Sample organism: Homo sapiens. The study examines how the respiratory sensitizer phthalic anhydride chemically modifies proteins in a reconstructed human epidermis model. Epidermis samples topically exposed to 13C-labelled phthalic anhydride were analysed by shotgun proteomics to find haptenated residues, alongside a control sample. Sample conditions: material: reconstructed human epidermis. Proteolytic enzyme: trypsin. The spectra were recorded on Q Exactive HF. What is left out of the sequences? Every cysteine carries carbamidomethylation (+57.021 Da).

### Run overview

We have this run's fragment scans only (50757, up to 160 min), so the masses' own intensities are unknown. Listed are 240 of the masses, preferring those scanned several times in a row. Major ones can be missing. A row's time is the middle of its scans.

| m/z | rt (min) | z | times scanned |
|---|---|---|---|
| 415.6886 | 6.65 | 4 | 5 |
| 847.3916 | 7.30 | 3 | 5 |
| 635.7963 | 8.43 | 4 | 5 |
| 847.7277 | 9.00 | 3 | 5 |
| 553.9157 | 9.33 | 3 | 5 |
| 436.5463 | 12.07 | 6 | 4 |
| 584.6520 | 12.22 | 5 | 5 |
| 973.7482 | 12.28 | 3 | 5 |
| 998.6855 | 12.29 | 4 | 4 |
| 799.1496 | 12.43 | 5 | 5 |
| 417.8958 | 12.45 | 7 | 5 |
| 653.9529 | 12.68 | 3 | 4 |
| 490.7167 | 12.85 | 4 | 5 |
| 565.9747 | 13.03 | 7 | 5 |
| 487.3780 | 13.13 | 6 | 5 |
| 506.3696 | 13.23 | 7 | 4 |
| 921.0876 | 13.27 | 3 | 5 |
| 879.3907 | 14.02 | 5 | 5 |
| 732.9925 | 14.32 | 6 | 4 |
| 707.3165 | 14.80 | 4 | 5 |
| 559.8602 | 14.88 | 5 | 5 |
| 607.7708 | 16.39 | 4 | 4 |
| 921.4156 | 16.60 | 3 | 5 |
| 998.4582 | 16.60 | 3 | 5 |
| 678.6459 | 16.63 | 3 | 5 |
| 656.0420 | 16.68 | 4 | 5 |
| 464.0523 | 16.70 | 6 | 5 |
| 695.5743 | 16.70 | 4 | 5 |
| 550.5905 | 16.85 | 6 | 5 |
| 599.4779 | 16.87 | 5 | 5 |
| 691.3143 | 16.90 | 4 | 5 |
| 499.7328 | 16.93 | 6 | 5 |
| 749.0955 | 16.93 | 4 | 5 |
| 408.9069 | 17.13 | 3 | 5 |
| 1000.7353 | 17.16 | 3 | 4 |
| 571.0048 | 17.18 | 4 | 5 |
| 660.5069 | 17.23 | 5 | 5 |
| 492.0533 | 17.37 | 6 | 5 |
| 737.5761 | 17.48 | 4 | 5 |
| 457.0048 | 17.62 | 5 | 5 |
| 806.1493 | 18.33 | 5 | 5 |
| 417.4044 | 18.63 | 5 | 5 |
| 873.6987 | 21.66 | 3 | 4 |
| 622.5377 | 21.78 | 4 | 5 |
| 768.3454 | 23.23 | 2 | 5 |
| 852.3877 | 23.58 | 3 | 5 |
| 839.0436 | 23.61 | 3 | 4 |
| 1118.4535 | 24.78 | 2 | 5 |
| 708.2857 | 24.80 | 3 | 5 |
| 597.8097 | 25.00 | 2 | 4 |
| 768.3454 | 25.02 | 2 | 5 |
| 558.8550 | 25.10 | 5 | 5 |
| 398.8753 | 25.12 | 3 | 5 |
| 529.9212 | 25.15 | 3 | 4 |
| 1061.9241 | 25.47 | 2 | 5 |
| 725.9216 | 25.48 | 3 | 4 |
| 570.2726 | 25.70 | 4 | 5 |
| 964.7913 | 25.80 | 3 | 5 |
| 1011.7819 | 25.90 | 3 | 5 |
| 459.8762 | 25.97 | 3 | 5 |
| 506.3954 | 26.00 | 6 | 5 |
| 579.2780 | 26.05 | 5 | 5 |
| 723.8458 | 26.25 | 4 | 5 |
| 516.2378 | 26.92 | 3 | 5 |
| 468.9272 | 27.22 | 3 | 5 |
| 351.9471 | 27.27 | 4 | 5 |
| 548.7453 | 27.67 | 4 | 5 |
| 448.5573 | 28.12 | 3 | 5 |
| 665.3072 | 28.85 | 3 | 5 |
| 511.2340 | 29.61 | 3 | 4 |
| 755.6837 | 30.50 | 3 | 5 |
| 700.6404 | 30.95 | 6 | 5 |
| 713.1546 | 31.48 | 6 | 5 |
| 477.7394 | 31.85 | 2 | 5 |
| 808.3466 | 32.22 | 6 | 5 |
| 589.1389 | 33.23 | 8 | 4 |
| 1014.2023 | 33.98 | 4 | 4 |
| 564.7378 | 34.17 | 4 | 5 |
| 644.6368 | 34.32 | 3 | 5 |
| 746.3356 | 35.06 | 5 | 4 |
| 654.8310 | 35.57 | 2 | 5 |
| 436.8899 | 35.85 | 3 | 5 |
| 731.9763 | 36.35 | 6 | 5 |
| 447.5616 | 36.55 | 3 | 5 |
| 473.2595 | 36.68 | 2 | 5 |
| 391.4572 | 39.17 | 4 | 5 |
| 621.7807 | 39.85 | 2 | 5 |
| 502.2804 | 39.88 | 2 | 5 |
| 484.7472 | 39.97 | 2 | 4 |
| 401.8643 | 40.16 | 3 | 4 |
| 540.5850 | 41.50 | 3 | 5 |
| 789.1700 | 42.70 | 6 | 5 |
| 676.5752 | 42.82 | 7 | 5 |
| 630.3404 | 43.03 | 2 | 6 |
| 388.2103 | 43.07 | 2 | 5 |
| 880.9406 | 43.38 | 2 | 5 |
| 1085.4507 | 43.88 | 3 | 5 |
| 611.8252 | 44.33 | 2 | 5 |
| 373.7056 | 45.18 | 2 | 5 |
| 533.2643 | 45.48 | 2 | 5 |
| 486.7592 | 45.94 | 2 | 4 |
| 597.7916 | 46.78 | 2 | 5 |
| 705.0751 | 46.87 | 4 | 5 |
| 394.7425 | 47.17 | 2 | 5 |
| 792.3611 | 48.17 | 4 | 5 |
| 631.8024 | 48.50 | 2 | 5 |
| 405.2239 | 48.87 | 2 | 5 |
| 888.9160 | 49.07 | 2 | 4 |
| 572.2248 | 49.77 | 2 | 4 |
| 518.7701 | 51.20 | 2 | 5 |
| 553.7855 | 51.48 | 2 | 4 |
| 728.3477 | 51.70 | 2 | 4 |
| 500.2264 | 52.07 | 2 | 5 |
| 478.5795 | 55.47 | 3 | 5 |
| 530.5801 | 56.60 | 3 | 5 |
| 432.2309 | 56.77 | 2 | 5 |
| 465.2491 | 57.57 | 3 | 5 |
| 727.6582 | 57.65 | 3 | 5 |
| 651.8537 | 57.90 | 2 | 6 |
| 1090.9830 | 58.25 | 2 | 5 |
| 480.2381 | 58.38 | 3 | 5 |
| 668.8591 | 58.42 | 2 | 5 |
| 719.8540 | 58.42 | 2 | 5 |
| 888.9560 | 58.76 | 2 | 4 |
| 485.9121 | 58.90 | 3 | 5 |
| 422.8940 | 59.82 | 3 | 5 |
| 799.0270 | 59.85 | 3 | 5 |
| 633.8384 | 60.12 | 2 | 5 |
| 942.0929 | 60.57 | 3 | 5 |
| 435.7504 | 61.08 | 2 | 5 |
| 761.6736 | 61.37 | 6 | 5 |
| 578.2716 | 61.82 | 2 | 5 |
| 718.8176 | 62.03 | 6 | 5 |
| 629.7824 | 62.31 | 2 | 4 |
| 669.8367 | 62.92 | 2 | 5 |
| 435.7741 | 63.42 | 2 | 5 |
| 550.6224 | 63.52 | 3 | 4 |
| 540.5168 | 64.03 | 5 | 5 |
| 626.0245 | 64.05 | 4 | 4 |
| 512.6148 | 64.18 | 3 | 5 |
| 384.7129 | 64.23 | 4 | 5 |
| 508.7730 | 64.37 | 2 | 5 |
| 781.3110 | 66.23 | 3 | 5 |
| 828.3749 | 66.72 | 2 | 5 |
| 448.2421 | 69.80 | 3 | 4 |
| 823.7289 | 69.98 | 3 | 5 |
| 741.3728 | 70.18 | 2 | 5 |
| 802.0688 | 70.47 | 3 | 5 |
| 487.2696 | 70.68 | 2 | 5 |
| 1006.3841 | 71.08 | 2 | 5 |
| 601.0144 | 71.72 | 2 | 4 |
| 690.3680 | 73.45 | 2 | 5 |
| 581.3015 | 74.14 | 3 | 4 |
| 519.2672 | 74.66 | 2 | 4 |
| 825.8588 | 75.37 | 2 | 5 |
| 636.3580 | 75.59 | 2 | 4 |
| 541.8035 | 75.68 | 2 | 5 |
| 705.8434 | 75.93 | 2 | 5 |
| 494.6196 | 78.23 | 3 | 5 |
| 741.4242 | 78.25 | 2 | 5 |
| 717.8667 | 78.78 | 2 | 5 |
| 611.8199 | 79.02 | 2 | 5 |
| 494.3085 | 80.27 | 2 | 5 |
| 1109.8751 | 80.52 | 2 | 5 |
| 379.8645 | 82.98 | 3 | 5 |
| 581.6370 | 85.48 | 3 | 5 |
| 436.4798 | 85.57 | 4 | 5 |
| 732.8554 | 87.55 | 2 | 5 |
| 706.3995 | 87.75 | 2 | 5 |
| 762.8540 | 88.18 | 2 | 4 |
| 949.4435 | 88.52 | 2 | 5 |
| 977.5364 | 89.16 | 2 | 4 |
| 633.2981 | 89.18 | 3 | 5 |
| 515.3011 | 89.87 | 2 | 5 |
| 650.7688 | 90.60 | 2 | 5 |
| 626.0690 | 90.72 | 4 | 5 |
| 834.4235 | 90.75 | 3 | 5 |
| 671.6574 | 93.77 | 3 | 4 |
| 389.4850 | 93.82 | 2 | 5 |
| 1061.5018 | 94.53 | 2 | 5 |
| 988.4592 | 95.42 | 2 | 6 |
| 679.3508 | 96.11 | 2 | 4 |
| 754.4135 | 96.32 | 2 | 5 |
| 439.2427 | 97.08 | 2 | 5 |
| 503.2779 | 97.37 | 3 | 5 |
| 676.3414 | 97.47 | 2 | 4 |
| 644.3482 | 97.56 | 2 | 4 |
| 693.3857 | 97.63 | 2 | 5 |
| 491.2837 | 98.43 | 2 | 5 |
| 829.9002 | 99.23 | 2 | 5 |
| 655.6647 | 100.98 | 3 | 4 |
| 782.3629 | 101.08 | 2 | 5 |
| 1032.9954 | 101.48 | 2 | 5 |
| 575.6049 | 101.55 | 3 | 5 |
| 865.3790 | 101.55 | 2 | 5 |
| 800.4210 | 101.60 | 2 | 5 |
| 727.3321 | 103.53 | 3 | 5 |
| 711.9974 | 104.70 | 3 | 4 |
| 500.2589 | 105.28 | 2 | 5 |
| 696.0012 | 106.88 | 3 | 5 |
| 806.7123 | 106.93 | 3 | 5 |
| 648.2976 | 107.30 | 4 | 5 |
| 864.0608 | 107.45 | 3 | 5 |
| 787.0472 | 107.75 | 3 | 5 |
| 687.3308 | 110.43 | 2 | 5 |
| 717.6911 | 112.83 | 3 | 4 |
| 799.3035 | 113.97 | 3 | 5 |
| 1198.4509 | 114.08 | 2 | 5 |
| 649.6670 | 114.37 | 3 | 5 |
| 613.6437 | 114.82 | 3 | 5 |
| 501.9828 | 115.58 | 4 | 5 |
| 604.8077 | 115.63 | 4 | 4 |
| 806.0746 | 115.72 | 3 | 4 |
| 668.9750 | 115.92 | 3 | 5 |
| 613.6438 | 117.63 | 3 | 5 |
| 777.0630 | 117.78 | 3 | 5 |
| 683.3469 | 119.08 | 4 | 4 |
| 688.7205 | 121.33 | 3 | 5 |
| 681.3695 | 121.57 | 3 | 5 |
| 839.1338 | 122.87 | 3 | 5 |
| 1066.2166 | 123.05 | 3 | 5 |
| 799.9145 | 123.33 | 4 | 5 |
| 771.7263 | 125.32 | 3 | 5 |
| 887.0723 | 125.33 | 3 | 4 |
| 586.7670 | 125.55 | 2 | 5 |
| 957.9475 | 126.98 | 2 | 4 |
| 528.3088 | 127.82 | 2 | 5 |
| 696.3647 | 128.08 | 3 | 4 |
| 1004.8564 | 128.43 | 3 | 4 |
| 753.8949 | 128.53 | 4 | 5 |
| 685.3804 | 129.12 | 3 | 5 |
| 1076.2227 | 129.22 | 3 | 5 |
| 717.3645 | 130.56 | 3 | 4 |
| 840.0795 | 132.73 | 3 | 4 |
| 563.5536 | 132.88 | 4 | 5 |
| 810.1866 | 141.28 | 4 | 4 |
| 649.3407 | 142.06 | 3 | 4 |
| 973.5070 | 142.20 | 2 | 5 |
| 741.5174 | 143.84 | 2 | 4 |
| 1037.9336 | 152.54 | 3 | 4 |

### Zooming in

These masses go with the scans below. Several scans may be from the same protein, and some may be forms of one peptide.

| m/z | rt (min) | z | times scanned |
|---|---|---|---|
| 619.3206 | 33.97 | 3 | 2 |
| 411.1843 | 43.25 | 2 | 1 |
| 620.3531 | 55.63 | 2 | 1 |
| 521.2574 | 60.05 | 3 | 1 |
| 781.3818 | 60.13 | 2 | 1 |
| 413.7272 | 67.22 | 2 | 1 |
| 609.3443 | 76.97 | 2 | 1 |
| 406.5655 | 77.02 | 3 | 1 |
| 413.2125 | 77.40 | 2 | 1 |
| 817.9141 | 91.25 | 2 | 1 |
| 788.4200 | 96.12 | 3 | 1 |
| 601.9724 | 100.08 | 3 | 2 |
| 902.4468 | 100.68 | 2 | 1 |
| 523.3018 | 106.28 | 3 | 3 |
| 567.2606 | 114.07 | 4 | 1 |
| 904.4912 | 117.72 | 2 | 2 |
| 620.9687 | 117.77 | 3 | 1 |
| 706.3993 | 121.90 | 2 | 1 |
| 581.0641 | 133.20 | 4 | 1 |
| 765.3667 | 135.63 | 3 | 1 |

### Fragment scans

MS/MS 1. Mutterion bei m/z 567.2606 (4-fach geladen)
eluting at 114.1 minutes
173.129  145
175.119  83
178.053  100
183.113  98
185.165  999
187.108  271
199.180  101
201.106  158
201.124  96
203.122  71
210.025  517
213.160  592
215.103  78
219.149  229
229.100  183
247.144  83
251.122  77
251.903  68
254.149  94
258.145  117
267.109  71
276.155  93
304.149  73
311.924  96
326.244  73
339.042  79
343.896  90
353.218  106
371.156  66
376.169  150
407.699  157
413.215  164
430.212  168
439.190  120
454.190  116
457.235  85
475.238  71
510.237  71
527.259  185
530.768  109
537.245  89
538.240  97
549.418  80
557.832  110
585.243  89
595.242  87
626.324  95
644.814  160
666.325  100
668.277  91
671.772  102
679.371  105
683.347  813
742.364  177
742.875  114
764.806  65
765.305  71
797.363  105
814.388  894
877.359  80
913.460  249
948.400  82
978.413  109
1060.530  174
Annotated peaks: nothing assigned
Candidate peptides: unassigned

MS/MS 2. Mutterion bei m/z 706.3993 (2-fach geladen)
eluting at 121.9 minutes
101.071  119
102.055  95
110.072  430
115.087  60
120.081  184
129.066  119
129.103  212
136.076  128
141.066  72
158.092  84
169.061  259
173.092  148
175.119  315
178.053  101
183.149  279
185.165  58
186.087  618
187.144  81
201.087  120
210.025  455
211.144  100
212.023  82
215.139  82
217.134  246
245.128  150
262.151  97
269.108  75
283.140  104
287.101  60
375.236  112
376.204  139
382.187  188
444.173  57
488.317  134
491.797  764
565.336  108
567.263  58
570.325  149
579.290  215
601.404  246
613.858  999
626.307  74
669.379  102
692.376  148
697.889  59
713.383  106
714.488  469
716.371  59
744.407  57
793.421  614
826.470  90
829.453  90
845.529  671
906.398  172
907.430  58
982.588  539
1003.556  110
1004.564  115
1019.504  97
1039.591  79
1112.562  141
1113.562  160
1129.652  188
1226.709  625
Annotated peaks:
  175.119 y1
  262.151 y2
  375.236 y3
  488.317 y4
  601.404 y5
  714.488 y6
  845.529 y7
  982.588 y8
  491.797 y8++
  1129.652 y9
  565.336 y9++
  1226.709 y10
  613.858 y10++
  186.087 b2
  283.140 b3
  567.263 b5
  245.128 y2-NH3
  669.379 y11-NH3++
  169.061 b2-NH3
  158.092 a2
  697.889 precursor-NH3++
  269.108 internal HM
  382.187 internal PFH
  101.071 Q immonium
  110.072 H immonium
  120.081 F immonium
Candidate peptides:
- GQPFHMLLLLSR - very high
Protein: Protein-glutamine gamma-glutamyltransferase K (TGM1, P22735)

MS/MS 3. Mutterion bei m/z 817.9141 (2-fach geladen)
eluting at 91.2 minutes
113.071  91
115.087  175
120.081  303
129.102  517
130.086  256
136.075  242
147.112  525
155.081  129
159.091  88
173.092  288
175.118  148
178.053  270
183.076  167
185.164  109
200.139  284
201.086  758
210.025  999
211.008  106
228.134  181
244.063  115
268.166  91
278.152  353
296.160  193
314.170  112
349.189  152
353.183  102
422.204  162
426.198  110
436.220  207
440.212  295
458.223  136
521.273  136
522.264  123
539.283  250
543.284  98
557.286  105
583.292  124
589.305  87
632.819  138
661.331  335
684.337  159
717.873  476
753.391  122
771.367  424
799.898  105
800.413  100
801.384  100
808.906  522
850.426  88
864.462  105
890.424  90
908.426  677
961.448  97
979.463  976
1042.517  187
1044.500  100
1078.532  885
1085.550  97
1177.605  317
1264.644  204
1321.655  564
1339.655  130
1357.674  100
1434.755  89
Annotated peaks:
  147.112 y1
  278.152 y2
  349.189 y3
  436.220 y4
  583.292 y5
  684.337 y6
  771.367 y7
  908.426 y8
  979.463 y9
  1078.532 y10
  1177.605 y11
  589.305 y11++
  1264.644 y12
  632.819 y12++
  1321.655 y13
  661.331 y13++
  1434.755 y14
  717.873 y14++
  753.391 y15++
  201.086 b2
  314.170 b3
  458.223 b5
  557.286 b6
  864.462 b9
  1357.674 b14
  129.102 y1-H2O
  130.086 y1-NH3
  890.424 y8-H2O
  961.448 y9-H2O
  183.076 b2-H2O
  296.160 b3-H2O
  353.183 b4-H2O
  440.212 b5-H2O
  539.283 b6-H2O
  1339.655 b14-H2O
  173.092 a2
  808.906 precursor-H2O++
  120.081 F immonium
Candidate peptides:
- EALGSVVAHSTFSAMK - very high
Protein: Sulfotransferase 2B1 (SULT2B1, O00204)

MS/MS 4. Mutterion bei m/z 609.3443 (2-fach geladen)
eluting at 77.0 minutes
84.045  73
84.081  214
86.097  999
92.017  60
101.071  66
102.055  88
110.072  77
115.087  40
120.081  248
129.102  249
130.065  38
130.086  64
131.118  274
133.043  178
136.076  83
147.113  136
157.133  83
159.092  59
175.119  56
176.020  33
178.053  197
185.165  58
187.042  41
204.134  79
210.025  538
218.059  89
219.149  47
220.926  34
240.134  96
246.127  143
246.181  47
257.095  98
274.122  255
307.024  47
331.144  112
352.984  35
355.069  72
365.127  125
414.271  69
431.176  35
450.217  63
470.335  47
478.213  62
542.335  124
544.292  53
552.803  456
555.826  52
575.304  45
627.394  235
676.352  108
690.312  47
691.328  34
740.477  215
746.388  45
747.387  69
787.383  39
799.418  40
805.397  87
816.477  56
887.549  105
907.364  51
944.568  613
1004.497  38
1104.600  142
Annotated peaks:
  147.113 y1
  204.134 y2
  414.271 y4
  627.394 y6
  740.477 y7
  887.549 y8
  944.568 y9
  1104.600 y10
  552.803 y10++
  274.122 b2
  331.144 b3
  478.213 b4
  129.102 y1-H2O
  130.086 y1-NH3
  544.292 y10-NH3++
  246.127 a2
  450.217 a4
  218.059 internal CG
  365.127 internal CGF
  84.081 K-NH3 immonium
  86.097 L/I immonium
  120.081 F immonium
  133.043 C(cam) immonium
Candidate peptides:
- ICGFLGRPLGK - very high
Protein: Sulfotransferase 2B1 (SULT2B1, O00204)

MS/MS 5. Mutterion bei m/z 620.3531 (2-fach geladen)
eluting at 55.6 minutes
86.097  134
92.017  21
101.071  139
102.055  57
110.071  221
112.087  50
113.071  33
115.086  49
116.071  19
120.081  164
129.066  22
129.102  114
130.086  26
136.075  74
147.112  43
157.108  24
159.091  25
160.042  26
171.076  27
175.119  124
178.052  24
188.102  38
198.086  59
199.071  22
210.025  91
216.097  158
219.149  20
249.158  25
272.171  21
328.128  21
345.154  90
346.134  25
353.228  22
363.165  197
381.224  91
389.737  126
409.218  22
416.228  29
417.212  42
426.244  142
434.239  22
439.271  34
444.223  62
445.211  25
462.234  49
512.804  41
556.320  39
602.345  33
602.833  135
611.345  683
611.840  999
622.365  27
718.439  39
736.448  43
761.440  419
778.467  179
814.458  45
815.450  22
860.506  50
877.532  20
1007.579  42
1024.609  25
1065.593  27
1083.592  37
Annotated peaks:
  175.119 y1
  272.171 y2
  426.244 y4
  778.467 y7
  389.737 y7++
  877.532 y8
  439.271 y8++
  1024.609 y9
  512.804 y9++
  556.320 y10++
  216.097 b2
  363.165 b3
  462.234 b4
  814.458 b7
  157.108 y1-H2O
  409.218 y4-NH3
  761.440 y7-NH3
  381.224 y7-NH3++
  860.506 y8-NH3
  1007.579 y9-NH3
  198.086 b2-H2O
  199.071 b2-NH3
  345.154 b3-H2O
  444.223 b4-H2O
  445.211 b4-NH3
  101.071 a1
  188.102 a2
  434.239 a4
  611.345 precursor-H2O++
  611.840 precursor-NH3++
  353.228 internal PVR
  112.087 R-NH3 immonium
  120.081 F immonium
Candidate peptides:
- QSFVPVRPGPR - very high
Protein: Protein-glutamine gamma-glutamyltransferase K (TGM1, P22735)

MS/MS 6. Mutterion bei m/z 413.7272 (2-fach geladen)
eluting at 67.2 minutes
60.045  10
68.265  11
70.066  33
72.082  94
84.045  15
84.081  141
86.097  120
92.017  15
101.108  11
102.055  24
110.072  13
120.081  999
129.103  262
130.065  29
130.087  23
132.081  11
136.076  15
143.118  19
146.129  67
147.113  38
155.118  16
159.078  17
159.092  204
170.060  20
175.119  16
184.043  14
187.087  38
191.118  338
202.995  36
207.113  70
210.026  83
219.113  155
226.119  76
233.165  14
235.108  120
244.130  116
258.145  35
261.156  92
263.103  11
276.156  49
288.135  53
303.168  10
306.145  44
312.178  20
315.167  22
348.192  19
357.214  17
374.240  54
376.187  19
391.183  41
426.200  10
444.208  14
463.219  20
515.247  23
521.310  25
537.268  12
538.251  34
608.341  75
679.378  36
Annotated peaks:
  147.113 y1
  261.156 y2
  374.240 y3
  521.310 y4
  608.341 y5
  679.378 y6
  219.113 b2
  306.145 b3
  129.103 y1-H2O
  130.087 y1-NH3
  244.130 y2-NH3
  357.214 y3-NH3
  288.135 b3-H2O
  191.118 a2
  159.078 internal AS
  207.113 internal SF-CO
  235.108 internal SF
  348.192 internal SFI
  60.045 S immonium
  84.081 K-NH3 immonium
  86.097 L/I immonium
  101.108 K immonium
  120.081 F immonium
Candidate peptides:
- FASFINK - very high
Protein: Keratin, type II cuticular Hb2 (KRT82, Q9NSB4) (or a close relative)

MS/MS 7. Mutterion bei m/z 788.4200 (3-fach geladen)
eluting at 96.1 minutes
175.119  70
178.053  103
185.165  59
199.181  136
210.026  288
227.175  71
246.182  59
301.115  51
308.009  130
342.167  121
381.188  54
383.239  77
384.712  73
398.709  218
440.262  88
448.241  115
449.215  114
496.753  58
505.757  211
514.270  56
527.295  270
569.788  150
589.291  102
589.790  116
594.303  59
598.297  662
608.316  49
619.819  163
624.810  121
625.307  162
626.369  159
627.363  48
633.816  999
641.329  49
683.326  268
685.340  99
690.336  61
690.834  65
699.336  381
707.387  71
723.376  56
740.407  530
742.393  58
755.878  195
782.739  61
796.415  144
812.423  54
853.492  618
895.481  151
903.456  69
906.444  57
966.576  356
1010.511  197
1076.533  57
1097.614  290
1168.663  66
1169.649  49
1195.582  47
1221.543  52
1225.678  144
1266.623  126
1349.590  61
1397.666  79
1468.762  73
Annotated peaks:
  246.182 y2
  383.239 y3
  440.262 y4
  527.295 y5
  626.369 y6
  740.407 y7
  853.492 y8
  966.576 y9
  1097.614 y10
  1168.663 y11
  1225.678 y12
  1468.762 y14
  449.215 b3
  683.326 b5
  342.167 b5++
  796.415 b6
  398.709 b6++
  895.481 b7
  448.241 b7++
  1010.511 b8
  505.757 b8++
  569.788 b9++
  1195.582 b10
  598.297 b10++
  1266.623 b11
  633.816 b11++
  1397.666 b12
  699.336 b12++
  755.878 b13++
  812.423 b14++
  723.376 y7-NH3
  496.753 b8-H2O++
  589.291 b10-H2O++
  589.790 b10-NH3++
  624.810 b11-H2O++
  625.307 b11-NH3++
  690.336 b12-H2O++
  782.739 precursor-NH3+++
  199.181 internal LL-CO
  227.175 internal LL
  301.115 internal DQG
  381.188 internal VSGH
  690.834 b12-H2O++ 13C
Candidate peptides:
- EYRPHLVDQGAMLLNVSGHVK - high
Protein: Protein-glutamine gamma-glutamyltransferase K (TGM1, P22735)

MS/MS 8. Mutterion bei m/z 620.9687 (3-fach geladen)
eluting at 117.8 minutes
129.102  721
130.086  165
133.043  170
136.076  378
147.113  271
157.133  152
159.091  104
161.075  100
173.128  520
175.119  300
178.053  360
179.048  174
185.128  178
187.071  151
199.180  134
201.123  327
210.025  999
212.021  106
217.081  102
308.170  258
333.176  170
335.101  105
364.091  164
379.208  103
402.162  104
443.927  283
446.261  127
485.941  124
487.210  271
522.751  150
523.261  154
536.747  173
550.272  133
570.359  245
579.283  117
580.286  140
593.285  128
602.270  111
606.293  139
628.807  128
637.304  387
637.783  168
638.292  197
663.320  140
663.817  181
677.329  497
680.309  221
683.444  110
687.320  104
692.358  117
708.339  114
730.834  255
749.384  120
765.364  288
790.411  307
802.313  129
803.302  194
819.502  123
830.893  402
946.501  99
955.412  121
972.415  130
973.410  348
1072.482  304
Annotated peaks:
  147.113 y1
  333.176 y3
  446.261 y4
  606.293 y5
  677.329 y6
  790.411 y7
  946.501 y9
  308.170 b3
  379.208 b4
  802.313 b8
  972.415 b10
  129.102 y1-H2O
  130.086 y1-NH3
  133.043 C(cam) immonium
Candidate peptides:
- VAHALAEGLGVIACIGEK and an iron(III) ion in place of three protons (+52.911 Da), position not fixed by the fragments - high
Protein: Triosephosphate isomerase (TPI1, P60174)

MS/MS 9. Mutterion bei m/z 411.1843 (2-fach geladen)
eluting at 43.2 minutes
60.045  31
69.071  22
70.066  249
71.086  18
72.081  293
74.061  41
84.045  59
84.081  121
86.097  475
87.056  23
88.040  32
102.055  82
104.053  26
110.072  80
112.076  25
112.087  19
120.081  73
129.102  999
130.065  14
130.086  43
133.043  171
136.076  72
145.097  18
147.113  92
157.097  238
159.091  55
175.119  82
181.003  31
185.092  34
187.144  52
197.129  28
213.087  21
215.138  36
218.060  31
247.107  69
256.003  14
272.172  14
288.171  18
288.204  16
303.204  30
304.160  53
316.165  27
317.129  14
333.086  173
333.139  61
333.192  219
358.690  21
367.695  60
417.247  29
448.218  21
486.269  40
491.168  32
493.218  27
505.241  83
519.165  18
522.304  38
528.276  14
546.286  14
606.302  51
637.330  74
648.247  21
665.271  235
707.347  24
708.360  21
Annotated peaks:
  147.113 y1
  333.192 y2
  448.218 y3
  505.241 y4
  665.271 y5
  333.139 y5++
  157.097 b2
  317.129 b3
  130.086 y1-NH3
  316.165 y2-NH3
  648.247 y5-NH3
  129.102 a2
  218.060 internal CG
  333.086 internal CGD
  519.165 internal CGDW
  72.081 V immonium
  84.081 K-NH3 immonium
  88.040 D immonium
  133.043 C(cam) immonium
  159.091 W immonium
Candidate peptides:
- GVCGDWK - very high
Protein: Sulfotransferase 2B1 (SULT2B1, O00204)

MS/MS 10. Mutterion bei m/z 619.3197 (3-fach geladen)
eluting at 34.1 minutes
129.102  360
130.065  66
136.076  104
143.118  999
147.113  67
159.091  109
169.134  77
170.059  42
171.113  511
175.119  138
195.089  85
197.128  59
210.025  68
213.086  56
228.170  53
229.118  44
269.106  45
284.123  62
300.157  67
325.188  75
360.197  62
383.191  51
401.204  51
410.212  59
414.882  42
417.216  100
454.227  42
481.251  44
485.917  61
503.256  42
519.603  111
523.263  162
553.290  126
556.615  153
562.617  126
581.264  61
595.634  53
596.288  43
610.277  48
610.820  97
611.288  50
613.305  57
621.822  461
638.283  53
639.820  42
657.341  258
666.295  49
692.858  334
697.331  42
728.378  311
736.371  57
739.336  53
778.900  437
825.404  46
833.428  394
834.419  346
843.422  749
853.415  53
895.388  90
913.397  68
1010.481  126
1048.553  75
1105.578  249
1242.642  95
Annotated peaks:
  175.119 y1
  360.197 y3
  523.263 y4
  736.371 y6
  833.428 y7
  417.216 y7++
  1048.553 y9
  1105.578 y10
  553.290 y10++
  1242.642 y11
  621.822 y11++
  657.341 y12++
  692.858 y13++
  728.378 y14++
  778.900 y15++
  519.603 y15+++
  843.422 y16++
  562.617 y16+++
  171.113 b2
  300.157 b3
  401.204 b4
  834.419 y16-H2O++
  383.191 b4-H2O
  454.227 b5-H2O
  503.256 b11-H2O++
  143.118 a2
  195.089 internal HG
  229.118 internal VE
  410.212 internal HGSK
  136.076 Y immonium
Candidate peptides:
- AVETAAAHGSKPNVYANR - very high
Protein: Protein-glutamine gamma-glutamyltransferase K (TGM1, P22735)

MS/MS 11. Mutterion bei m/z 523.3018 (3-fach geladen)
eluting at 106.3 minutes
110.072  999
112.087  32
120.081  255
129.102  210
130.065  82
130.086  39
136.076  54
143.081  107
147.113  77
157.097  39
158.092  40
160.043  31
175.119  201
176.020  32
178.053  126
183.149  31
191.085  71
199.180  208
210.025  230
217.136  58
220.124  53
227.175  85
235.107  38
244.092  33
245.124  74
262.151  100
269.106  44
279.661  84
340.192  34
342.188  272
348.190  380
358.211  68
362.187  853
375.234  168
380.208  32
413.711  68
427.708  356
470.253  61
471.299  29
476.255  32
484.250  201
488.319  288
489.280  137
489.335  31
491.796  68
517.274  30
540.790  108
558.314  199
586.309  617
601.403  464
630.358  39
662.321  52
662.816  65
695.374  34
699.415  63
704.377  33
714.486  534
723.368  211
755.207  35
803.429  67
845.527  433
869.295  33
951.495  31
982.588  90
Compared with scan 2, this peptide measures about 156.10 Da heavier. Recurring here: that scan's y2, y3, y4, y5, y6, y7, y8 and y8++. Moved by the same mass: that scan's b2 to 342.188 (b3 here), b5 to 723.368 (b6 here).
Annotated peaks:
  175.119 y1
  262.151 y2
  375.234 y3
  488.319 y4
  601.403 y5
  714.486 y6
  845.527 y7
  982.588 y8
  491.796 y8++
  342.188 b3
  220.124 b4++
  586.309 b5
  723.368 b6
  362.187 b6++
  427.708 b7++
  484.250 b8++
  540.790 b9++
  158.092 y1-NH3
  245.124 y2-NH3
  358.211 y3-NH3
  558.314 a5
  695.374 a6
  199.180 internal LL-CO
  227.175 internal LL
  269.106 internal HM
  471.299 internal MLLL
  110.072 H immonium
  112.087 R-NH3 immonium
  120.081 F immonium
Candidate peptides:
- RGQPFHMLLLLSR - very high
Protein: Protein-glutamine gamma-glutamyltransferase K (TGM1, P22735)

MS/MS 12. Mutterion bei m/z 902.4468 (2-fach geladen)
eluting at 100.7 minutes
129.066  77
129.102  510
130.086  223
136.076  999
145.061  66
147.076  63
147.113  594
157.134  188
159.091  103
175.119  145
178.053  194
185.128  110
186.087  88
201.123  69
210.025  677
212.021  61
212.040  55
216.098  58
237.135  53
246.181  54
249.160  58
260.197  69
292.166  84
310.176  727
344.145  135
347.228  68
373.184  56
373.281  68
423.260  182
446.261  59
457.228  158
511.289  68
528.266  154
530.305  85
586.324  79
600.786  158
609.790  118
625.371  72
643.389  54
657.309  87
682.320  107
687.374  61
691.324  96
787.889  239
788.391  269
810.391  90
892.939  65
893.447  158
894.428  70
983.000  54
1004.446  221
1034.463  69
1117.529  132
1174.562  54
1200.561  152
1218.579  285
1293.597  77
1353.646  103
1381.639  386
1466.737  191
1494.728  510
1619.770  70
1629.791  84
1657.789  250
Annotated peaks:
  147.113 y1
  310.176 y2
  423.260 y3
  586.324 y4
  687.374 y5
  1619.770 y13
  810.391 y13++
  185.128 b2
  1004.446 b9
  1117.529 b10
  1218.579 b11
  609.790 b11++
  1381.639 b12
  691.324 b12++
  1494.728 b13
  1657.789 b14
  129.102 y1-H2O
  130.086 y1-NH3
  292.166 y2-H2O
  1200.561 b11-H2O
  600.786 b11-H2O++
  682.320 b12-H2O++
  157.134 a2
  1353.646 a12
  1466.737 a13
  1629.791 a14
  893.447 precursor-H2O++
  201.123 internal IS
  136.076 Y immonium
Candidate peptides:
- AISSNMREDITYLYK - high
Protein: Protein-glutamine gamma-glutamyltransferase K (TGM1, P22735)

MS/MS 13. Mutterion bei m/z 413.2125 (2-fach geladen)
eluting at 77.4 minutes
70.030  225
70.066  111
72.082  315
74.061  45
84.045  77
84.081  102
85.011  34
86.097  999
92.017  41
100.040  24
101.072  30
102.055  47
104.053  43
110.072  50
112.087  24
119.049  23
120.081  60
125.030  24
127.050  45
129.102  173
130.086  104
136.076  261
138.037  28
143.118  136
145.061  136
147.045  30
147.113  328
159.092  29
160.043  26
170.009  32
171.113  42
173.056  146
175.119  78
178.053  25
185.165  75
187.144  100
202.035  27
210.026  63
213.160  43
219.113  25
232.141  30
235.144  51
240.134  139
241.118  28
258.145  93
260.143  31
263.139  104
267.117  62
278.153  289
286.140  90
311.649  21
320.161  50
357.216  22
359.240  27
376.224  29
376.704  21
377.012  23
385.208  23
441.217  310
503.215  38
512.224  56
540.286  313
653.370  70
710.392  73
Annotated peaks:
  147.113 y1
  278.153 y2
  441.217 y3
  540.286 y4
  653.370 y5
  710.392 y6
  173.056 b2
  286.140 b3
  385.208 b4
  129.102 y1-H2O
  130.086 y1-NH3
  260.143 y2-H2O
  145.061 a2
  258.145 a3
  357.216 a4
  143.118 internal GL-CO
  171.113 internal GL
  185.165 internal LV-CO
  213.160 internal LV
  235.144 internal VY-CO
  263.139 internal VY
  376.224 internal LVY
  72.082 V immonium
  84.081 K-NH3 immonium
  86.097 L/I immonium
  104.053 M immonium
  136.076 Y immonium
Candidate peptides:
- N(+0.98)GLVYMK - very high
Protein: Protein-glutamine gamma-glutamyltransferase K (TGM1, P22735)

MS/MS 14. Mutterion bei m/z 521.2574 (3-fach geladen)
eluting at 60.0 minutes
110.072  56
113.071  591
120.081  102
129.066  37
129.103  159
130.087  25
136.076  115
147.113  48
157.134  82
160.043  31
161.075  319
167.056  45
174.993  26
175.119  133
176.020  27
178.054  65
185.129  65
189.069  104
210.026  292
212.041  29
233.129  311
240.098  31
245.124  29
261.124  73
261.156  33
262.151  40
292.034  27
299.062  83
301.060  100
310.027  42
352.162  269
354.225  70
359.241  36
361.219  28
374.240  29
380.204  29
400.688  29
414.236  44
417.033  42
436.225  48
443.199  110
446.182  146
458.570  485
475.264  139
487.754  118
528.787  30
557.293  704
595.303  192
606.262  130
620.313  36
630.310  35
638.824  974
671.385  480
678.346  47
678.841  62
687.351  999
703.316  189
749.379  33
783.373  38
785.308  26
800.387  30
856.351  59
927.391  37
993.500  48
Annotated peaks:
  175.119 y1
  262.151 y2
  361.219 y3
  475.264 y4
  671.385 y6
  528.787 y10++
  557.293 y11++
  638.824 y12++
  687.351 y13++
  458.570 y13+++
  189.069 b2
  245.124 y2-NH3
  630.310 y12-NH3++
  678.346 y13-H2O++
  678.841 y13-NH3++
  161.075 a2
  233.129 internal PY-CO
  261.124 internal PY
  136.076 Y immonium
Candidate peptides:
- GMPYGGRGDPVNVSR - very high
Protein: Protein-glutamine gamma-glutamyltransferase K (TGM1, P22735)

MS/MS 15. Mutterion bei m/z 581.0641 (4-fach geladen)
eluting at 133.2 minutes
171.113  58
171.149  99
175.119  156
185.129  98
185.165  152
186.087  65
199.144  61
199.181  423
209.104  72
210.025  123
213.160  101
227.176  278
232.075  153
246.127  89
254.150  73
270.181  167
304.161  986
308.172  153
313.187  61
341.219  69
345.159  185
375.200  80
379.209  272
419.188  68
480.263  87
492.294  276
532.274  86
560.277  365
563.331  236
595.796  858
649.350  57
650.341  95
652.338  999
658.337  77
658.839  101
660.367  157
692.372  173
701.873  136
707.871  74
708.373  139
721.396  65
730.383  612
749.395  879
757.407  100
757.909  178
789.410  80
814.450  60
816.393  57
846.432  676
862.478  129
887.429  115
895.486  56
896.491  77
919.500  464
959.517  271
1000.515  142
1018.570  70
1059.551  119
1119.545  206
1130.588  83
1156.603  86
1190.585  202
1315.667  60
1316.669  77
Annotated peaks:
  175.119 y1
  304.161 y2
  419.188 y3
  532.274 y4
  660.367 y5
  789.410 y6
  846.432 y7
  959.517 y8
  480.263 y8++
  1119.545 y9
  560.277 y9++
  1190.585 y10
  595.796 y10++
  652.338 y11++
  701.873 y12++
  730.383 y13++
  171.113 b2
  308.172 b3
  379.209 b4
  492.294 b5
  563.331 b6
  692.372 b7
  749.395 b8
  375.200 b8++
  862.478 b9
  919.500 b10
  1018.570 b11
  895.486 b18++
  757.909 b16-H2O++
  721.396 a8
  185.129 internal AL
  185.165 internal VI-CO
  209.104 internal AH
  213.160 internal VI
  232.075 internal AC
  270.181 internal LGV
  341.219 internal GVIA
  345.159 internal IAC
Candidate peptides:
- VAHALAEGLGVIACIGEKLDER - very high
Protein: Triosephosphate isomerase (TPI1, P60174)

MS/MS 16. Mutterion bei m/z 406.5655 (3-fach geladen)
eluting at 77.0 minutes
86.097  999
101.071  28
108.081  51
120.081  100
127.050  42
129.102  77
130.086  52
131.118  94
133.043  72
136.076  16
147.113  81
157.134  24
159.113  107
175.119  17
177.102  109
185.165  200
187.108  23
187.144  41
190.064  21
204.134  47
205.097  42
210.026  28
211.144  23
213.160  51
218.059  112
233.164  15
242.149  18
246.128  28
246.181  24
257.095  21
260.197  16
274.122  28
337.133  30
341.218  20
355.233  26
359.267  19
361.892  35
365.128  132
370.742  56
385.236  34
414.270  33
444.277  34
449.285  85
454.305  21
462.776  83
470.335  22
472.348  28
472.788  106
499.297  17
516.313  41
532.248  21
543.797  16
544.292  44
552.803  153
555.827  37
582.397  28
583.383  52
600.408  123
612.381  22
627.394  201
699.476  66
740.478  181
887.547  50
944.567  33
The same neutral mass as scan 4, in a different charge state and at about the same time. The peaks in common include scan 4's y1, y2, y4, y6, y7, y8, y9 and y10++.
Annotated peaks:
  147.113 y1
  204.134 y2
  159.113 y3++
  414.270 y4
  627.394 y6
  740.478 y7
  370.742 y7++
  887.547 y8
  444.277 y8++
  944.567 y9
  472.788 y9++
  552.803 y10++
  274.122 b2
  129.102 y1-H2O
  130.086 y1-NH3
  187.108 y2-NH3
  544.292 y10-NH3++
  246.128 a2
  177.102 internal GF-CO
  190.064 internal CG-CO
  205.097 internal GF
  211.144 internal PL
  218.059 internal CG
  365.128 internal CGF
  86.097 L/I immonium
  120.081 F immonium
  133.043 C(cam) immonium
Candidate peptides:
- ICGFLGRPLGK - very high
Protein: Sulfotransferase 2B1 (SULT2B1, O00204)
Probably co-isolated: LVQLLVK (2+), giving b2 213.160, y2 246.181, b3 341.218, y3 359.267, b4 454.305, y4 472.348, y5 600.408, y6 699.476

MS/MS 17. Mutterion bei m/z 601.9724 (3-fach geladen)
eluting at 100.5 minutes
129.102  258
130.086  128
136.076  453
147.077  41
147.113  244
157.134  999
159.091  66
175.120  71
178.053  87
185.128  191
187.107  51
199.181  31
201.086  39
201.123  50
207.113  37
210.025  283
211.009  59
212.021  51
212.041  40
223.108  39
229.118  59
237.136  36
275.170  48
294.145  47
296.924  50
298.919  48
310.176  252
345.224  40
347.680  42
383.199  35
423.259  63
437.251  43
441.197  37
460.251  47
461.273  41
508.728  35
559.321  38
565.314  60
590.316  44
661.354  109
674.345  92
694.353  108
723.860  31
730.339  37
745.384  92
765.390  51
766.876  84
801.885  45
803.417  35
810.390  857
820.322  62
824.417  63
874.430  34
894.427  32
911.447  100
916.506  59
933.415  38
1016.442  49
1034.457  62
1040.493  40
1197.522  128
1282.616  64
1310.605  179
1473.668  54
The same neutral mass as scan 12, in a different charge state and at about the same time. The peaks in common include scan 12's b2, y1, y2, y3 and y13++.
Annotated peaks:
  147.113 y1
  310.176 y2
  423.259 y3
  766.876 y12++
  810.390 y13++
  185.128 b2
  129.102 y1-H2O
  130.086 y1-NH3
  147.077 y2-NH3++
  157.134 a2
  201.123 internal IS
  229.118 internal DI
  136.076 Y immonium
Candidate peptides:
- AISSNMREDITYLYK - high
Protein: Protein-glutamine gamma-glutamyltransferase K (TGM1, P22735)
Probably co-isolated: HVSIQEAESYAESVGAK (3+), giving b2 237.136, y3 275.170, b4 437.251, y5 461.273, y6 590.316, y7 661.354, b6 694.353, b7 765.390, y8 824.417, b8 894.427, y9 911.447, y10 1040.493

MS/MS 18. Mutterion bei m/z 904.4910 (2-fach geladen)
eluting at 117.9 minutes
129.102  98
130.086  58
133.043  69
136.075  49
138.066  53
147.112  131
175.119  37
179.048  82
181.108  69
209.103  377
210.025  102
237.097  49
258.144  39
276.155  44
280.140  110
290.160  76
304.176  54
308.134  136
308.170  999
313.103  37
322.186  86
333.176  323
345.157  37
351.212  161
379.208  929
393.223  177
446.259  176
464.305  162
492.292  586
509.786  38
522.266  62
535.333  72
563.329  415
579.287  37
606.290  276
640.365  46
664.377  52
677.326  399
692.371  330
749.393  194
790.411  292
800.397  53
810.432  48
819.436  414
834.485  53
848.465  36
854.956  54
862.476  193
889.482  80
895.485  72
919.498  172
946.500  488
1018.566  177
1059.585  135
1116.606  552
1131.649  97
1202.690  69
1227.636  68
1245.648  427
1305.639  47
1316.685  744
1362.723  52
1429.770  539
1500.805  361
Relative to scan 8, this peptide measures about 52.92 Da lighter. Shared peaks include that scan's b4, y1, y3, y4, y5, y6, y7 and y9. Moved by the same mass: that scan's b8 to 749.393, b10 to 919.498.
Annotated peaks:
  147.112 y1
  276.155 y2
  333.176 y3
  446.259 y4
  606.290 y5
  677.326 y6
  790.411 y7
  889.482 y8
  946.500 y9
  1059.585 y10
  1116.606 y11
  1245.648 y12
  1316.685 y13
  1429.770 y14
  1500.805 y15
  819.436 y16++
  854.956 y17++
  308.170 b3
  379.208 b4
  492.292 b5
  563.329 b6
  692.371 b7
  749.393 b8
  862.476 b9
  919.498 b10
  1018.566 b11
  509.786 b11++
  1131.649 b12
  1202.690 b13
  1362.723 b14
  129.102 y1-H2O
  130.086 y1-NH3
  258.144 y2-H2O
  1227.636 y12-H2O
  810.432 y16-H2O++
  290.160 b3-H2O
  351.212 a4
  535.333 a6
  664.377 a7
  834.485 a9
  895.485 precursor-H2O++
  181.108 internal AH-CO
  209.103 internal AH
  280.140 internal AHA
  322.186 internal HAL
  345.157 internal IAC
  393.223 internal AHAL
  133.043 C(cam) immonium
Candidate peptides:
- VAHALAEGLGVIACIGEK - very high
Protein: Triosephosphate isomerase (TPI1, P60174)

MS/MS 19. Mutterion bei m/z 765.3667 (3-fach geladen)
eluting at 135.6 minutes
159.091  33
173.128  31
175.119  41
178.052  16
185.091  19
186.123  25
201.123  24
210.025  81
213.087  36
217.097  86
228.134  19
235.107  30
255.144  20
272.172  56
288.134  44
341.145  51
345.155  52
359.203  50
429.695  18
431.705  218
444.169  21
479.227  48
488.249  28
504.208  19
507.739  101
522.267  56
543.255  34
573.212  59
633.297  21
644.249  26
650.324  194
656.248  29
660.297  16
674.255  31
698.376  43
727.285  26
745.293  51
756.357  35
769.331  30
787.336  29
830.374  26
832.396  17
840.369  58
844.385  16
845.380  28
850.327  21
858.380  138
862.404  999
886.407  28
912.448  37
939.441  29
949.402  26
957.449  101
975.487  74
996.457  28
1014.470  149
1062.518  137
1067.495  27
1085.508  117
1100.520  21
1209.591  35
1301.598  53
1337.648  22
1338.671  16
Annotated peaks:
  175.119 y1
  272.172 y2
  359.203 y3
  522.267 y4
  650.324 y5
  862.404 y7
  431.705 y7++
  975.487 y8
  488.249 y8++
  1062.518 y9
  1209.591 y10
  1337.648 y12
  644.249 b5
  745.293 b6
  858.380 b7
  957.449 b8
  1014.470 b9
  1085.508 b10
  255.144 y2-NH3
  633.297 y5-NH3
  844.385 y7-H2O
  845.380 y7-NH3
  727.285 b6-H2O
  840.369 b7-H2O
  939.441 b8-H2O
  996.457 b9-H2O
  1067.495 b10-H2O
  1301.598 b12-H2O
  173.128 internal SL-CO
  185.091 internal SP
  201.123 internal SL
  213.087 internal PD
  217.097 internal FS-H2O
  228.134 internal VGA
  235.107 internal FS
  341.145 internal PDQ
  444.169 internal PWC
  504.208 internal CETI
  573.212 internal PWCE
  674.255 internal PWCET
  159.091 W immonium
Candidate peptides:
- APWCETIVGAFSLPDQYSPR - very high
Protein: Sulfotransferase 2B1 (SULT2B1, O00204)

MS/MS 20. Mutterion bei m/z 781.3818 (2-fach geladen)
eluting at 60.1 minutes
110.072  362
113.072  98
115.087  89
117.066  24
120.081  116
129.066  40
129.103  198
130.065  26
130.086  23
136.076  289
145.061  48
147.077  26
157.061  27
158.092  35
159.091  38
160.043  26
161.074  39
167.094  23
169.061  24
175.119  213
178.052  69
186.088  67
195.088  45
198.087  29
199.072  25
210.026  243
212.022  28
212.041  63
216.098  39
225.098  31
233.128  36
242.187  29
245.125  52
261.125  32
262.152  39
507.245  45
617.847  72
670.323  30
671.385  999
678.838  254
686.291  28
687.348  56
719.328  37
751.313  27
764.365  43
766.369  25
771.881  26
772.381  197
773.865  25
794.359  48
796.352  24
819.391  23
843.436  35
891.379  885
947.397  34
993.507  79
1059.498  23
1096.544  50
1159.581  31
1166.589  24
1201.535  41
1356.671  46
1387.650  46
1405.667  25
Same neutral mass as scan 14, in a different charge state and at about the same time. Shared peaks include scan 14's y1, y2, y6 and y13++.
Annotated peaks:
  175.119 y1
  262.152 y2
  671.385 y6
  843.436 y8
  687.348 y13++
  719.328 b7
  891.379 b9
  1201.535 b12
  1387.650 b14
  158.092 y1-NH3
  245.125 y2-NH3
  1096.544 y11-NH3
  1356.671 y13-NH3
  678.838 y13-NH3++
  161.074 a2
  772.381 precursor-H2O++
  233.128 internal PY-CO
  261.125 internal PY
  136.076 Y immonium
Candidate peptides:
- GMPYGGRGDPVNVSR - high
Protein: Protein-glutamine gamma-glutamyltransferase K (TGM1, P22735)

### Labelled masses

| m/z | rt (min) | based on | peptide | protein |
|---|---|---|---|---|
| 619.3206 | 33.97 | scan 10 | AVETAAAHGSKPNVYANR | TGM1 |
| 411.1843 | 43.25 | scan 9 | GVCGDWK | SULT2B1 |
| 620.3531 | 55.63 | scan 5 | QSFVPVRPGPR | TGM1 |
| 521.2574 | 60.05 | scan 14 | GMPYGGRGDPVNVSR | TGM1 |
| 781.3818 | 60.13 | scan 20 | GMPYGGRGDPVNVSR | TGM1 |
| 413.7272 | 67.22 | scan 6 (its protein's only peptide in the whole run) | FASFINK | KRT82 (or a close relative) (rests on one peptide) |
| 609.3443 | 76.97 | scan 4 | ICGFLGRPLGK | SULT2B1 |
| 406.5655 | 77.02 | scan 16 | ICGFLGRPLGK | SULT2B1 |
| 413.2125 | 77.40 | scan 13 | N(+0.98)GLVYMK | TGM1 |
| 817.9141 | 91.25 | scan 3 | EALGSVVAHSTFSAMK | SULT2B1 |
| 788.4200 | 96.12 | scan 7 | EYRPHLVDQGAMLLNVSGHVK | TGM1 |
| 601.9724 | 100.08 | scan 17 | AISSNMREDITYLYK | TGM1 |
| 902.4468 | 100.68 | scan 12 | AISSNMREDITYLYK | TGM1 |
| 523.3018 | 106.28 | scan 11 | RGQPFHMLLLLSR | TGM1 |
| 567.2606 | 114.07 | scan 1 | unknown | - |
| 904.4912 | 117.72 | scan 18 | VAHALAEGLGVIACIGEK | TPI1 |
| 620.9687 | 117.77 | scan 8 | VAHALAEGLGVIACIGEK + an iron(III) ion in place of three protons (+52.911 Da) (site open) | TPI1 |
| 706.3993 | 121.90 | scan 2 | GQPFHMLLLLSR | TGM1 |
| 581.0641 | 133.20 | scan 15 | VAHALAEGLGVIACIGEKLDER | TPI1 |
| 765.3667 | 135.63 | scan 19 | APWCETIVGAFSLPDQYSPR | SULT2B1 |

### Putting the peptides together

- Scans 2, 5, 7, 10, 11, 12, 13, 14, 17 and 20: 8 peptides of Protein-glutamine gamma-glutamyltransferase K (TGM1, P22735). These scans cover residues 143-155, 309-323, 482-488, 531-545, 556-573, 654-674 and 754-764 of its 817 residues.
- Scans 3, 4, 9, 16 and 19: 4 peptides of Sulfotransferase 2B1 (SULT2B1, O00204). These scans cover residues 101-120, 224-250 and 276-282 of its 365 residues.
- Scans 8, 15 and 18: 2 peptides of Triosephosphate isomerase (TPI1, P60174). These scans cover residues 114-135 of its 249 residues.